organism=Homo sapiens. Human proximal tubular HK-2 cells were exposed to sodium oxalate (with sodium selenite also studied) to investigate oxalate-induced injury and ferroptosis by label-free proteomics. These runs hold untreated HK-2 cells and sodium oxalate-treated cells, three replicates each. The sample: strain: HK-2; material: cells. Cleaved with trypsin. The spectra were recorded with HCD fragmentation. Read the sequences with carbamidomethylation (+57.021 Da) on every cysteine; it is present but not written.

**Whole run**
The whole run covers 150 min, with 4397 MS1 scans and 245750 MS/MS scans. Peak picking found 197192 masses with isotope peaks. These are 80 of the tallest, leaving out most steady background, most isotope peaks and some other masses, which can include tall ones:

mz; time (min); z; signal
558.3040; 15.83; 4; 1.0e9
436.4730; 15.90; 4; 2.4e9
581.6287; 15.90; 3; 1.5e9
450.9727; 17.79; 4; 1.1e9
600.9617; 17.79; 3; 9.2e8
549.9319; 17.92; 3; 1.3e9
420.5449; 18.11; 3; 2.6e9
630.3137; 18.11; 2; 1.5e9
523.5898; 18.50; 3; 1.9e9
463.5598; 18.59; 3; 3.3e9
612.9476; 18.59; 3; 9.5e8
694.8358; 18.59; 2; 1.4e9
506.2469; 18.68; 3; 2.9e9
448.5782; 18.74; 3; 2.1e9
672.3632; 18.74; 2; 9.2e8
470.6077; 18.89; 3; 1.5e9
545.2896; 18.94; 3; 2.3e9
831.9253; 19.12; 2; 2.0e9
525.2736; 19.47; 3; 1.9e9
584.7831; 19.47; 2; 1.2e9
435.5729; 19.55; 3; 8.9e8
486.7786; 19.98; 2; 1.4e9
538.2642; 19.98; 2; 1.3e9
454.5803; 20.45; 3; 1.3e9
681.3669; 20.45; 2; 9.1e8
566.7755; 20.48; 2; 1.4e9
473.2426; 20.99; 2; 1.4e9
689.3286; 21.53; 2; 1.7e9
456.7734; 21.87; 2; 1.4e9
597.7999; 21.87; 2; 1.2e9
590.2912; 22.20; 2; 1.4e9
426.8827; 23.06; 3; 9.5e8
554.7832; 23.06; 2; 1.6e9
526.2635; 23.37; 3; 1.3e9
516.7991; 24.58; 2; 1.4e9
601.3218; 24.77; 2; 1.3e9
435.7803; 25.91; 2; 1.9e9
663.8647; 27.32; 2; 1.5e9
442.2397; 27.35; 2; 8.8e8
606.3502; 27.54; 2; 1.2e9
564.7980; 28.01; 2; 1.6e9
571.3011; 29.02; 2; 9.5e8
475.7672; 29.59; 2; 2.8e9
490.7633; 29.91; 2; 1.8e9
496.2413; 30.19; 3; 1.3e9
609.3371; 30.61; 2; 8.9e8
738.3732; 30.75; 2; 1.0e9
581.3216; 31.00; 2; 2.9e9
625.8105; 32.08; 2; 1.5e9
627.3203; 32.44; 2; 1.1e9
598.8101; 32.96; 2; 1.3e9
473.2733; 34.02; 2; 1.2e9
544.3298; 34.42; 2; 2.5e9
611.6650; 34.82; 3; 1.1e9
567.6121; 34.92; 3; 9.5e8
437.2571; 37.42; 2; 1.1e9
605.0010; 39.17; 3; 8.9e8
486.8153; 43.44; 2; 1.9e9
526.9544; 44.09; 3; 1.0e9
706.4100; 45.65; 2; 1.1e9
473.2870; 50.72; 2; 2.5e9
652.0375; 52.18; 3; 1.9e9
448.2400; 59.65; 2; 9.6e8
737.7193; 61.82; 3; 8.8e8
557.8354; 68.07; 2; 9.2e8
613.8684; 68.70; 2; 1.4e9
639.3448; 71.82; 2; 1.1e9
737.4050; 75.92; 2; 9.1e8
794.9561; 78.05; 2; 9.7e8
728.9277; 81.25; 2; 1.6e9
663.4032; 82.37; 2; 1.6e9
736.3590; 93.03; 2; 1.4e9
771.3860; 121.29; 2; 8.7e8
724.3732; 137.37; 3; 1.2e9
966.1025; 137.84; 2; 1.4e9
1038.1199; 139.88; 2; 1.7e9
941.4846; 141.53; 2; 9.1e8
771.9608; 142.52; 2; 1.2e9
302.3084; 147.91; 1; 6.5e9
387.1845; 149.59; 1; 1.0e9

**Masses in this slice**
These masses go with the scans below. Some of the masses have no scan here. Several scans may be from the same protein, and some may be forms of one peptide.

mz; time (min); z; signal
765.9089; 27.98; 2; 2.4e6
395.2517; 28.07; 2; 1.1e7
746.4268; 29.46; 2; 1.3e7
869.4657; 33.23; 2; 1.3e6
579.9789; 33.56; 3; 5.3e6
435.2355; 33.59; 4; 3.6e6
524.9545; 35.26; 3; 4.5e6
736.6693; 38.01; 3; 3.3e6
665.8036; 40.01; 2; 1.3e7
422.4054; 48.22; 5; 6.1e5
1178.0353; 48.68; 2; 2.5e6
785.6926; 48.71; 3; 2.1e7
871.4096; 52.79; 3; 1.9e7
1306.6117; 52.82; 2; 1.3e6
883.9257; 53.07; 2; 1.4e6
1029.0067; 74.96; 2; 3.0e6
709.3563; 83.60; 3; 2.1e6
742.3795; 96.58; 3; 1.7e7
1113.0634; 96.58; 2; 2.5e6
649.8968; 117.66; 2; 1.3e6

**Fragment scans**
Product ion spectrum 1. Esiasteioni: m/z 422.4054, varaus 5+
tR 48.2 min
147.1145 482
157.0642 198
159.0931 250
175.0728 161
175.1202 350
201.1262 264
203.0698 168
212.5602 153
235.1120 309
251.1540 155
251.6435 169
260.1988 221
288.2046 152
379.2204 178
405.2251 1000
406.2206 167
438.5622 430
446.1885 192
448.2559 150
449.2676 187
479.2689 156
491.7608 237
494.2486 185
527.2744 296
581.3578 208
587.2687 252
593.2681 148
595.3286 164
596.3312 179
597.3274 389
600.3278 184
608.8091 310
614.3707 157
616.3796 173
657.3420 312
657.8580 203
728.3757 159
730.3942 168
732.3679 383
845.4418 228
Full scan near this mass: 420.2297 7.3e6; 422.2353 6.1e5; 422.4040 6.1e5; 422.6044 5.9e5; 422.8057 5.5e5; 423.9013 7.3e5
Annotation: [(175.1202, "y1+"), (438.5622, "y10+++"), (446.1885, "b4+"), (491.7608, "y7++"), (527.2744, "y8++"), (593.2681, "b5+"), (608.8091, "y9++"), (657.3420, "y10++"), (732.3679, "y5+"), (845.4418, "y6+")]
Potential peptides:
1. DKDSFSDPYAHICFLHR: 0.99
Source protein: Myoferlin (MYOF, Q9NZM1)

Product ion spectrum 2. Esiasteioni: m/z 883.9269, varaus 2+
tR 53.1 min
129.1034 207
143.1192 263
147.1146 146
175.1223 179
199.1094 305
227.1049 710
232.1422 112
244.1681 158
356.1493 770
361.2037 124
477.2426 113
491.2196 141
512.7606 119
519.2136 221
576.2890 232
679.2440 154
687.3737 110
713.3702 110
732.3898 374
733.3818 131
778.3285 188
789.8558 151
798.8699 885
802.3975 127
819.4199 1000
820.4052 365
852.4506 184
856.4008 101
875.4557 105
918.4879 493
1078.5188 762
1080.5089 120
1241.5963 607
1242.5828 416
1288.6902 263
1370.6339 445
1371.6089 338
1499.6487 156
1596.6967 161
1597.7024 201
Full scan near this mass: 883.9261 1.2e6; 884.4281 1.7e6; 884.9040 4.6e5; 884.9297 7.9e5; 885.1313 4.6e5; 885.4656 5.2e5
Annotation: [(143.1192, "a2+"), (175.1223, "y1+"), (199.1094, "internal-PE-CO"), (227.1049, "internal-PE"), (356.1493, "internal-PEE"), (361.2037, "y2+"), (519.2136, "internal-PEEY"), (576.2890, "y4+"), (679.2440, "internal-PEEYC"), (732.3898, "y6+"), (789.8558, "y13-H2O++"), (798.8699, "y13++"), (802.3975, "y7-NH3+"), (819.4199, "y7+"), (918.4879, "y8+"), (1078.5188, "y9+"), (1241.5963, "y10+"), (1370.6339, "y11+"), (1499.6487, "y12+")]
Potential peptides:
1. GIPEEYCVSGVNTWR: 0.99
Source protein: Myoferlin (MYOF, Q9NZM1)

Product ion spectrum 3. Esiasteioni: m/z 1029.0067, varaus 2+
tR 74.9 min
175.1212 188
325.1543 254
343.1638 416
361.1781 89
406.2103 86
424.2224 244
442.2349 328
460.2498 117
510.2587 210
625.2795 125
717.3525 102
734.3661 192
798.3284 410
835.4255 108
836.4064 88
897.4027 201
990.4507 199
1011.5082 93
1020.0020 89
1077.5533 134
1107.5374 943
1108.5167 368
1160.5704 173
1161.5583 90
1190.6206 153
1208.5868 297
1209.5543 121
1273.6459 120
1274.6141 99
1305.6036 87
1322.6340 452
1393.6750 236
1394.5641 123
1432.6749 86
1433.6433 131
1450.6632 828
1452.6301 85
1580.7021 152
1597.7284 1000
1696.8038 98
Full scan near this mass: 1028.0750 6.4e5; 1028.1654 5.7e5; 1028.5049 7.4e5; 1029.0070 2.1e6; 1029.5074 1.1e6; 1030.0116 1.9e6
Annotation: [(175.1212, "y1+"), (343.1638, "b4-H2O+"), (361.1781, "b4+"), (442.2349, "b5-H2O+"), (460.2498, "b5+"), (717.3525, "b8-H2O+"), (798.3284, "y6+"), (897.4027, "y7+"), (1020.0020, "p-H2O++"), (1107.5374, "y9+"), (1208.5868, "y10+"), (1305.6036, "y11-NH3+"), (1322.6340, "y11+"), (1393.6750, "y12+"), (1432.6749, "y13-H2O+"), (1433.6433, "y13-NH3+"), (1450.6632, "y13+"), (1580.7021, "y14-NH3+"), (1597.7284, "y14+"), (1696.8038, "y15+")]
Potential peptides:
1. SATTVFGANTPIVSCNFDR: 0.99
Source protein: Myoferlin (MYOF, Q9NZM1)

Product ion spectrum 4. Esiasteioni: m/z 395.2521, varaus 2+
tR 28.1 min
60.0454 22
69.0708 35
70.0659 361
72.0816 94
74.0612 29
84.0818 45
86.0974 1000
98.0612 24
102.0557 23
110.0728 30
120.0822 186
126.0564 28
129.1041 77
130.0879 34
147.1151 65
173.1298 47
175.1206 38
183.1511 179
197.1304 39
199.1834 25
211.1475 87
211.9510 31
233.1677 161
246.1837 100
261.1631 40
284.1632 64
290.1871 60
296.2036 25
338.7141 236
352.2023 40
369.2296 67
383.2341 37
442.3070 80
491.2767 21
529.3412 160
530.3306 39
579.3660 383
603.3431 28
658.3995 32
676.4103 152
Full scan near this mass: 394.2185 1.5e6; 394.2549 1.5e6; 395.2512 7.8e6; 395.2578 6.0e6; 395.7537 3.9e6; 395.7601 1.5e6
Annotation: [(60.0454, "Imm-S"), (70.0659, "Imm-P"), (72.0816, "Imm-V"), (84.0818, "Imm-K-NH3"), (86.0974, "Imm-L/I"), (120.0822, "Imm-F"), (129.1041, "y1-H2O+"), (130.0879, "y1-NH3+"), (147.1151, "y1+"), (197.1304, "internal-PV"), (233.1677, "a2+"), (246.1837, "y2+"), (261.1631, "b2+"), (284.1632, "internal-SPV"), (383.2341, "internal-SPVV"), (442.3070, "y4+"), (529.3412, "y5+"), (658.3995, "y6-H2O+"), (676.4103, "y6+")]
Potential peptides:
1. IFSPVVK: 0.99
Source protein: Myoferlin (MYOF, Q9NZM1)

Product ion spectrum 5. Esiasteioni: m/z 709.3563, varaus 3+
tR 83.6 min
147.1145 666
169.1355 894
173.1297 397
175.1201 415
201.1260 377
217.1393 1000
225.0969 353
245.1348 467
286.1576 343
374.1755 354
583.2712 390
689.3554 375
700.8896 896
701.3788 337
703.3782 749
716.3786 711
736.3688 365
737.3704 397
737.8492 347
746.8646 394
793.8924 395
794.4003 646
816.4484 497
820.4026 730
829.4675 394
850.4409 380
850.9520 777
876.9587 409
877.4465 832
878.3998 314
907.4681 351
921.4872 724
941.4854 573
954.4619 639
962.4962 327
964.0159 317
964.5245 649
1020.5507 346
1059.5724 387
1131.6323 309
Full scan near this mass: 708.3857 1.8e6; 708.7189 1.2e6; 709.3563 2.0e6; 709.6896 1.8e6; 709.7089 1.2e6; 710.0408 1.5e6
Annotation: [(175.1201, "y1+"), (217.1393, "a2+"), (245.1348, "b2+"), (374.1755, "b3+"), (689.3554, "y12++"), (736.3688, "y6+"), (737.8492, "y13-H2O++"), (746.8646, "y13++"), (820.4026, "y14++"), (921.4872, "y8+"), (1020.5507, "y9+")]
Potential peptides:
1. IMELFDNDQVGKDEFLGR: 0.90
Source protein: Myoferlin (MYOF, Q9NZM1)

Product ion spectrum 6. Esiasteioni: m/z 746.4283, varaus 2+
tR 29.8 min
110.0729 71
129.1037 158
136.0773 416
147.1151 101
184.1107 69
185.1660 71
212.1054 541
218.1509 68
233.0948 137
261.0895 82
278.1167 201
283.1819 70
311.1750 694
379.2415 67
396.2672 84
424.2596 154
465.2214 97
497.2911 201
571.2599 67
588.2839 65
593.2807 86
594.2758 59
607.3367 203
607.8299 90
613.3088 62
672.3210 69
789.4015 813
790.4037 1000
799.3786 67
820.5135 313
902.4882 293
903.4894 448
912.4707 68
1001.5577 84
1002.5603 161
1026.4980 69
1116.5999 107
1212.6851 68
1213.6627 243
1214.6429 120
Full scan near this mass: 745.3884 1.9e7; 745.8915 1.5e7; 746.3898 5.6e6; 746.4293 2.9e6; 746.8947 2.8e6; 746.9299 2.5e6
Annotation: [(497.2911, "y4+"), (672.3210, "b7+"), (820.5135, "y7+")]
Potential peptides:
1. GKDGSNLPILPPQR: 0.60
Source protein: Myoferlin (MYOF, Q9NZM1), if the peptide is right

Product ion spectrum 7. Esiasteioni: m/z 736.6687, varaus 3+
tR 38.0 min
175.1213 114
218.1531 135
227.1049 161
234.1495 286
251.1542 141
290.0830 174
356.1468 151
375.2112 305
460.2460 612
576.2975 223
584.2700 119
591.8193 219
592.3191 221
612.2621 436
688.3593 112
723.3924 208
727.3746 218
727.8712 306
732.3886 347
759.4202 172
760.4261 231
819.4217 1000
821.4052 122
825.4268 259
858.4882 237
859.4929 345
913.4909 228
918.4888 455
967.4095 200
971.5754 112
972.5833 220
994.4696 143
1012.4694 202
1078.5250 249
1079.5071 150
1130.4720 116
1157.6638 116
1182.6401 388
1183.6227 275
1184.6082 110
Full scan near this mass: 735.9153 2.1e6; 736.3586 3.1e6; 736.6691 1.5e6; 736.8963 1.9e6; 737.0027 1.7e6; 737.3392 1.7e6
Compared with scan 2, this peptide measures about 441.15 Da heavier. Shared peaks include that scan's y1+, y4+, y6+, y7+, y8+ and y9+.
Annotation: [(175.1213, "y1+"), (576.2975, "y4+"), (584.2700, "a6+"), (612.2621, "b6+"), (732.3886, "y6+"), (819.4217, "y7+"), (918.4888, "y8+"), (967.4095, "b9+"), (1078.5250, "y9+"), (1130.4720, "b10+")]
Potential peptides:
1. GSHCGIPEEYCVSGVNTWR: 0.90
Source protein: Myoferlin (MYOF, Q9NZM1)

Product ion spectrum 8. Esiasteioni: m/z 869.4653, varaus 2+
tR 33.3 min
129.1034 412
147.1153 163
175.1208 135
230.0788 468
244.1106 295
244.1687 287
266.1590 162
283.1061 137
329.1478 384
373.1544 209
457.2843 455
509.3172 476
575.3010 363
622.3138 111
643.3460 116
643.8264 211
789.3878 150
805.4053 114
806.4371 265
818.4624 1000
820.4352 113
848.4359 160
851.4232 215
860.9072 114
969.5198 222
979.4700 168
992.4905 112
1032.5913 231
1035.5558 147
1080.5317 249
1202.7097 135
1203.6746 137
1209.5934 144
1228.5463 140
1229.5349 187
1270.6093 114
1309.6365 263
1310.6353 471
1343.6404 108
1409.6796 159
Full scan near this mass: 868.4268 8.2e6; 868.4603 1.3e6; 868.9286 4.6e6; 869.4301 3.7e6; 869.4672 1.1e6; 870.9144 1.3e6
Annotation: [(129.1034, "y1-H2O+"), (147.1153, "y1+"), (244.1106, "b2+"), (244.1687, "y2+"), (373.1544, "b3+"), (509.3172, "y4+"), (575.3010, "internal-PPDHK"), (818.4624, "y7+"), (1032.5913, "y9+"), (1202.7097, "y11+")]
Potential peptides:
1. GWEYGITIPPDHKPK: 0.99
Source protein: Myoferlin (MYOF, Q9NZM1)

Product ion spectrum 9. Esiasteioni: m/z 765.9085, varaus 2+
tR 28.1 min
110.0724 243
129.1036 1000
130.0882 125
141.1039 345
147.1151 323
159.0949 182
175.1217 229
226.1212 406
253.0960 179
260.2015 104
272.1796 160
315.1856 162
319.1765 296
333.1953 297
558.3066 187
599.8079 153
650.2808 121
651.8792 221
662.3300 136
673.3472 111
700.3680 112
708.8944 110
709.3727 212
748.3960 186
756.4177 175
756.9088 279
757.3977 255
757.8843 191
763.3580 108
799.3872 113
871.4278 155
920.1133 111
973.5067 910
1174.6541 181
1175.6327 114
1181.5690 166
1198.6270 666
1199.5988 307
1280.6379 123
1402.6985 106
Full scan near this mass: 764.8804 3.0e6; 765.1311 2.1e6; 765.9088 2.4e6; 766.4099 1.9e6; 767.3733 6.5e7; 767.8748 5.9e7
Annotation: [(175.1217, "y1+"), (226.1212, "internal-PQ"), (315.1856, "b3-H2O+"), (319.1765, "y3+"), (333.1953, "b3+"), (558.3066, "b5+"), (599.8079, "y11++"), (650.2808, "y6+"), (673.3472, "y12++"), (756.9088, "p-H2O++"), (757.3977, "p-NH3++"), (763.3580, "y7+"), (973.5067, "y9+"), (1181.5690, "y11-NH3+"), (1198.6270, "y11+"), (1402.6985, "y13+")]
Potential peptides:
1. KGFPQPILSEDGSR: 0.99
Source protein: Myoferlin (MYOF, Q9NZM1)

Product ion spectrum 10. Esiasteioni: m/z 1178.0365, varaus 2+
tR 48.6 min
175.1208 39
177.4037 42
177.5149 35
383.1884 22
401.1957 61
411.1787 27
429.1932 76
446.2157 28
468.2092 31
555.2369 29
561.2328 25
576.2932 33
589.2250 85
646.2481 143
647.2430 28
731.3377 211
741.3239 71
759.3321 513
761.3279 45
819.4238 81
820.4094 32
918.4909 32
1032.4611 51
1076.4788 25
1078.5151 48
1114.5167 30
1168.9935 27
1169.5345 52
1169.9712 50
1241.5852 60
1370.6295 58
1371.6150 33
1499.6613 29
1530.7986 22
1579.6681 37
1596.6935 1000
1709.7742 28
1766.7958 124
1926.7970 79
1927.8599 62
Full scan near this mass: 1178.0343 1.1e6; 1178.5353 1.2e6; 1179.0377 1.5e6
Relative to scan 7, the neutral mass is about 147.07 Da heavier. Shared peaks include that scan's y1+, y4+, y7+, y8+ and y9+. Shifted by that mass: scan 7's b6+ to 759.3321 (b7+ here).
Annotation: [(175.1208, "y1+"), (401.1957, "a4+"), (411.1787, "b4-H2O+"), (429.1932, "b4+"), (468.2092, "internal-HCGI"), (561.2328, "a5+"), (576.2932, "y4+"), (589.2250, "b5+"), (646.2481, "b6+"), (731.3377, "a7+"), (741.3239, "b7-H2O+"), (759.3321, "b7+"), (819.4238, "y7+"), (918.4909, "y8+"), (1032.4611, "y17++"), (1078.5151, "y9+"), (1169.5345, "p-NH3++"), (1241.5852, "y10+"), (1370.6295, "y11+"), (1499.6613, "y12+")]
Potential peptides:
1. FGSHCGIPEEYCVSGVNTWR: 0.99
Source protein: Myoferlin (MYOF, Q9NZM1)

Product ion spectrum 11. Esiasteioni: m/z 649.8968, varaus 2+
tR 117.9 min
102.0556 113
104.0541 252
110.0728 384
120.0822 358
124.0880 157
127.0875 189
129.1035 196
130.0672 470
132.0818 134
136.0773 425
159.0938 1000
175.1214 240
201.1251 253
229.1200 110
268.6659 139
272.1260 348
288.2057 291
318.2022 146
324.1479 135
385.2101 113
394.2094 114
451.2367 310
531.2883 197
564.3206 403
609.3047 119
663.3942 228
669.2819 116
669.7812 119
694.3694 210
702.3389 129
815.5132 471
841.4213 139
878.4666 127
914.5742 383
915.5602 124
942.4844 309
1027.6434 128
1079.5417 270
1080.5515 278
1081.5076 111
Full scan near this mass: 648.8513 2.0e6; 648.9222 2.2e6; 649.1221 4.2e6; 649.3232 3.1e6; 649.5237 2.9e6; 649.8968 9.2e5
Annotation: [(102.0556, "Imm-E"), (175.1214, "y1+"), (272.1260, "b3+"), (288.2057, "y2+"), (385.2101, "b4+"), (815.5132, "y7+"), (914.5742, "y8+"), (1027.6434, "y9+")]
Potential peptides:
1. GDVLVTAELILR: 0.85
Source protein: Myoferlin (MYOF, Q9NZM1)

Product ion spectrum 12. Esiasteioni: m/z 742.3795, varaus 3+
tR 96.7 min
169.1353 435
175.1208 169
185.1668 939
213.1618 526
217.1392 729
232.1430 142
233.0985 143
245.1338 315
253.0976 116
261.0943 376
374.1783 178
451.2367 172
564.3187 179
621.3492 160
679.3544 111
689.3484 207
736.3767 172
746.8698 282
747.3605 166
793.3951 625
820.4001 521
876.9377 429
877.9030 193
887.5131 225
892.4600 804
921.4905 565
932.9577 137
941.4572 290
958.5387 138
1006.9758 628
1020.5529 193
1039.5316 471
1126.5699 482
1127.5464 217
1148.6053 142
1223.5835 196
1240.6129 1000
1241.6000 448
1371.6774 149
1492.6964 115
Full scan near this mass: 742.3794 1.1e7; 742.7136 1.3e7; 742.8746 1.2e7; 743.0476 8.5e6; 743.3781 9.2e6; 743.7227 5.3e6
Against scan 5, the neutral mass is about 99.07 Da heavier. Shared peaks include scan 5's y1+, y6+, y8+, y9+, y12++, y13++ and y14++.
Annotation: [(175.1208, "y1+"), (185.1668, "a2+"), (213.1618, "b2+"), (217.1392, "internal-IM-CO"), (232.1430, "y2+"), (233.0985, "internal-ME-CO"), (245.1338, "internal-IM"), (261.0943, "internal-ME"), (374.1783, "internal-IME"), (621.3492, "y5+"), (689.3484, "y12++"), (736.3767, "y6+"), (746.8698, "y13++"), (820.4001, "y14++"), (876.9377, "y15++"), (921.4905, "y8+"), (932.9577, "y16-NH3++"), (941.4572, "y16++"), (1006.9758, "y17++"), (1020.5529, "y9+"), (1148.6053, "y10+"), (1492.6964, "y13+")]
Potential peptides:
1. VIMELFDNDQVGKDEFLGR: 0.99
Source protein: Myoferlin (MYOF, Q9NZM1)

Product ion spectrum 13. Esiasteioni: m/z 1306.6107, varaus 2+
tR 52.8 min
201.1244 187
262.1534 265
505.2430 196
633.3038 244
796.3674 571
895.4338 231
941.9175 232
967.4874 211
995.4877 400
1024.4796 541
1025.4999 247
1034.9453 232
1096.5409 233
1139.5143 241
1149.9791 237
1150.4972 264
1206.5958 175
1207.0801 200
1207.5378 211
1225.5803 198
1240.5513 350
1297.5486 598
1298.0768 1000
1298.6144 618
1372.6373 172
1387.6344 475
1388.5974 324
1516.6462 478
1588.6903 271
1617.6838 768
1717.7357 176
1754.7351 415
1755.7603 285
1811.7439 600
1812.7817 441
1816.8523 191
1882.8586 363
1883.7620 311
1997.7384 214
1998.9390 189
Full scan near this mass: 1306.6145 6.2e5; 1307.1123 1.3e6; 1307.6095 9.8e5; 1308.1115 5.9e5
Annotation: [(201.1244, "b2+"), (262.1534, "y2+"), (505.2430, "y4+"), (633.3038, "y5+"), (796.3674, "y6+"), (895.4338, "y7+"), (941.9175, "y16++"), (967.4874, "a10+"), (995.4877, "b10+"), (1024.4796, "y8+"), (1034.9453, "y18++"), (1096.5409, "b11+"), (1139.5143, "y9+"), (1149.9791, "y20++"), (1207.5378, "b12-H2O+"), (1225.5803, "b12+"), (1240.5513, "y10+"), (1298.0768, "p-NH3++"), (1372.6373, "b13+"), (1387.6344, "y11+"), (1516.6462, "y12+"), (1588.6903, "b15+"), (1617.6838, "y13+"), (1717.7357, "b16+"), (1754.7351, "y14+"), (1816.8523, "b17+"), (1882.8586, "y16+")]
Potential peptides:
1. SLLTEADAGHTEFTDEVYQNESR: 0.99
Source protein: Myoferlin (MYOF, Q9NZM1)

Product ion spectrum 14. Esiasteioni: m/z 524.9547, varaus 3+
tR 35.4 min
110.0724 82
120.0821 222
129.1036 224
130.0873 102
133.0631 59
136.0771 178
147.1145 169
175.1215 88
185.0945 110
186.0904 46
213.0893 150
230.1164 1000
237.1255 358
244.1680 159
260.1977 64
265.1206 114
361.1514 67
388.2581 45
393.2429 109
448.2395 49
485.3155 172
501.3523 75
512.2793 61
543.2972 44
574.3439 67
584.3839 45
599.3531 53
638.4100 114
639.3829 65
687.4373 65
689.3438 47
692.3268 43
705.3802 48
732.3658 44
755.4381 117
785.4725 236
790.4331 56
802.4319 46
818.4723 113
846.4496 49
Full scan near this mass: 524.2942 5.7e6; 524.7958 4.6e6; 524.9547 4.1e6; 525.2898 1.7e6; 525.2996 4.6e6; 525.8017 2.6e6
Annotation: [(129.1036, "y1-H2O+"), (130.0873, "y1-NH3+"), (136.0771, "Imm-Y"), (147.1145, "y1+"), (185.0945, "a2+"), (213.0893, "b2+"), (260.1977, "y2+"), (388.2581, "y3+"), (485.3155, "y4+"), (584.3839, "y5+"), (599.3531, "y11++")]
Potential peptides:
1. DPYAGKEDIVPQLK: 0.99
Source protein: Myoferlin (MYOF, Q9NZM1)

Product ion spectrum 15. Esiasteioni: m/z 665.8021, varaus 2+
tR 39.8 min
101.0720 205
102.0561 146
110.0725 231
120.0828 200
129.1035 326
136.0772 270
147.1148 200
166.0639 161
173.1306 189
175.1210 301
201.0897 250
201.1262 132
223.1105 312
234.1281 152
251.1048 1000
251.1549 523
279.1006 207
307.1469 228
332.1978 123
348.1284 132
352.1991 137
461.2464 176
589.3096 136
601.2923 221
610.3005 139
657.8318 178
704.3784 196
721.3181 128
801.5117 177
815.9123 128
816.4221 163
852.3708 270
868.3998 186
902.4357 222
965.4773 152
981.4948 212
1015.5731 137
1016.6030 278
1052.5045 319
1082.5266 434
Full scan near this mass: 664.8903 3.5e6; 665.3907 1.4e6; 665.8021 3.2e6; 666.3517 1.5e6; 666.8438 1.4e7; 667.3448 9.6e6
Annotation: [(102.0561, "Imm-E"), (120.0828, "Imm-F"), (129.1035, "y1-H2O+"), (136.0772, "Imm-Y"), (147.1148, "y1+"), (251.1048, "a2+"), (279.1006, "b2+"), (332.1978, "y3+"), (461.2464, "y4+"), (965.4773, "y8+"), (1052.5045, "y9+")]
Potential peptides:
1. DYSLDEFEANK: 0.90
Source protein: Myoferlin (MYOF, Q9NZM1)

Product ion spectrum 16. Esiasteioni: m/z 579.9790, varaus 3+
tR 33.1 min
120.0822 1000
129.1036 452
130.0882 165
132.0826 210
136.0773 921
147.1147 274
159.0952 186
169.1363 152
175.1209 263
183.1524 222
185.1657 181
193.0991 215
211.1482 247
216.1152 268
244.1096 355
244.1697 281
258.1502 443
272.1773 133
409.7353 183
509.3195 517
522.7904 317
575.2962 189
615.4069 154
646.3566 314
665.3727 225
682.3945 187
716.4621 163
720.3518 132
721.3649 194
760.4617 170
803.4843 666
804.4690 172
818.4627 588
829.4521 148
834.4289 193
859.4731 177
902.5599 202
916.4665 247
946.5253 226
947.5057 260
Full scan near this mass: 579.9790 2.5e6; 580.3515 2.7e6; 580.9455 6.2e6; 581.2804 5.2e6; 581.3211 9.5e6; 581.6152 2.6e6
Same neutral mass as scan 8, in a different charge state and at about the same time. Shared peaks include that scan's b2+, y1+, y2+, y4+ and y7+.
Annotation: [(129.1036, "y1-H2O+"), (130.0882, "y1-NH3+"), (136.0773, "Imm-Y"), (147.1147, "y1+"), (159.0952, "Imm-W"), (216.1152, "a2+"), (244.1096, "b2+"), (244.1697, "y2+"), (409.7353, "y7++"), (509.3195, "y4+"), (818.4627, "y7+")]
Potential peptides:
1. GWEYGITIPPDHKPK: 0.90
Source protein: Myoferlin (MYOF, Q9NZM1)

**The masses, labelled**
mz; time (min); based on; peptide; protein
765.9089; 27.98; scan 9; KGFPQPILSEDGSR; MYOF
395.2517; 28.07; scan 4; IFSPVVK; MYOF
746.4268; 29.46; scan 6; GKDGSNLPILPPQR (uncertain); MYOF, if the peptide is right
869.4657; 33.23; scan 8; GWEYGITIPPDHKPK; MYOF
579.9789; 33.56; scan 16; GWEYGITIPPDHKPK; MYOF
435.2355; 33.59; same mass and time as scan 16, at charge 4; GWEYGITIPPDHKPK; MYOF
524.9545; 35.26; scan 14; DPYAGKEDIVPQLK; MYOF
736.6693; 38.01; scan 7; GSHCGIPEEYCVSGVNTWR; MYOF
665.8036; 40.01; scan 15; DYSLDEFEANK; MYOF
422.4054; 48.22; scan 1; DKDSFSDPYAHICFLHR; MYOF
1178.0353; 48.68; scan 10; FGSHCGIPEEYCVSGVNTWR; MYOF
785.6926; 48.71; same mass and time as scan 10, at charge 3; FGSHCGIPEEYCVSGVNTWR; MYOF
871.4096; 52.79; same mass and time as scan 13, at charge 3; SLLTEADAGHTEFTDEVYQNESR; MYOF
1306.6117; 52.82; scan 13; SLLTEADAGHTEFTDEVYQNESR; MYOF
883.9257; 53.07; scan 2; GIPEEYCVSGVNTWR; MYOF
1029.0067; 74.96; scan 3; SATTVFGANTPIVSCNFDR; MYOF
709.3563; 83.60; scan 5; IMELFDNDQVGKDEFLGR; MYOF
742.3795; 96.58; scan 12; VIMELFDNDQVGKDEFLGR; MYOF
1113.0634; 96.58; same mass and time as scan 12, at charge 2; VIMELFDNDQVGKDEFLGR; MYOF
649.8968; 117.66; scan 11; GDVLVTAELILR; MYOF

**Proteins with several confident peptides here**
- Scans 1, 2, 3, 4, 5, 7, 8, 9, 10, 11, 12, 13, 14, 15 and 16: 14 peptides of Myoferlin (MYOF, Q9NZM1). These scans cover residues 918-940, 992-1006, 1117-1135, 1155-1171, 1211-1229, 1231-1237, 1261-1272, 1403-1416, 1649-1668, 1684-1697 and 1704-1714 of its 2061 residues. Scan 6 may belong here too.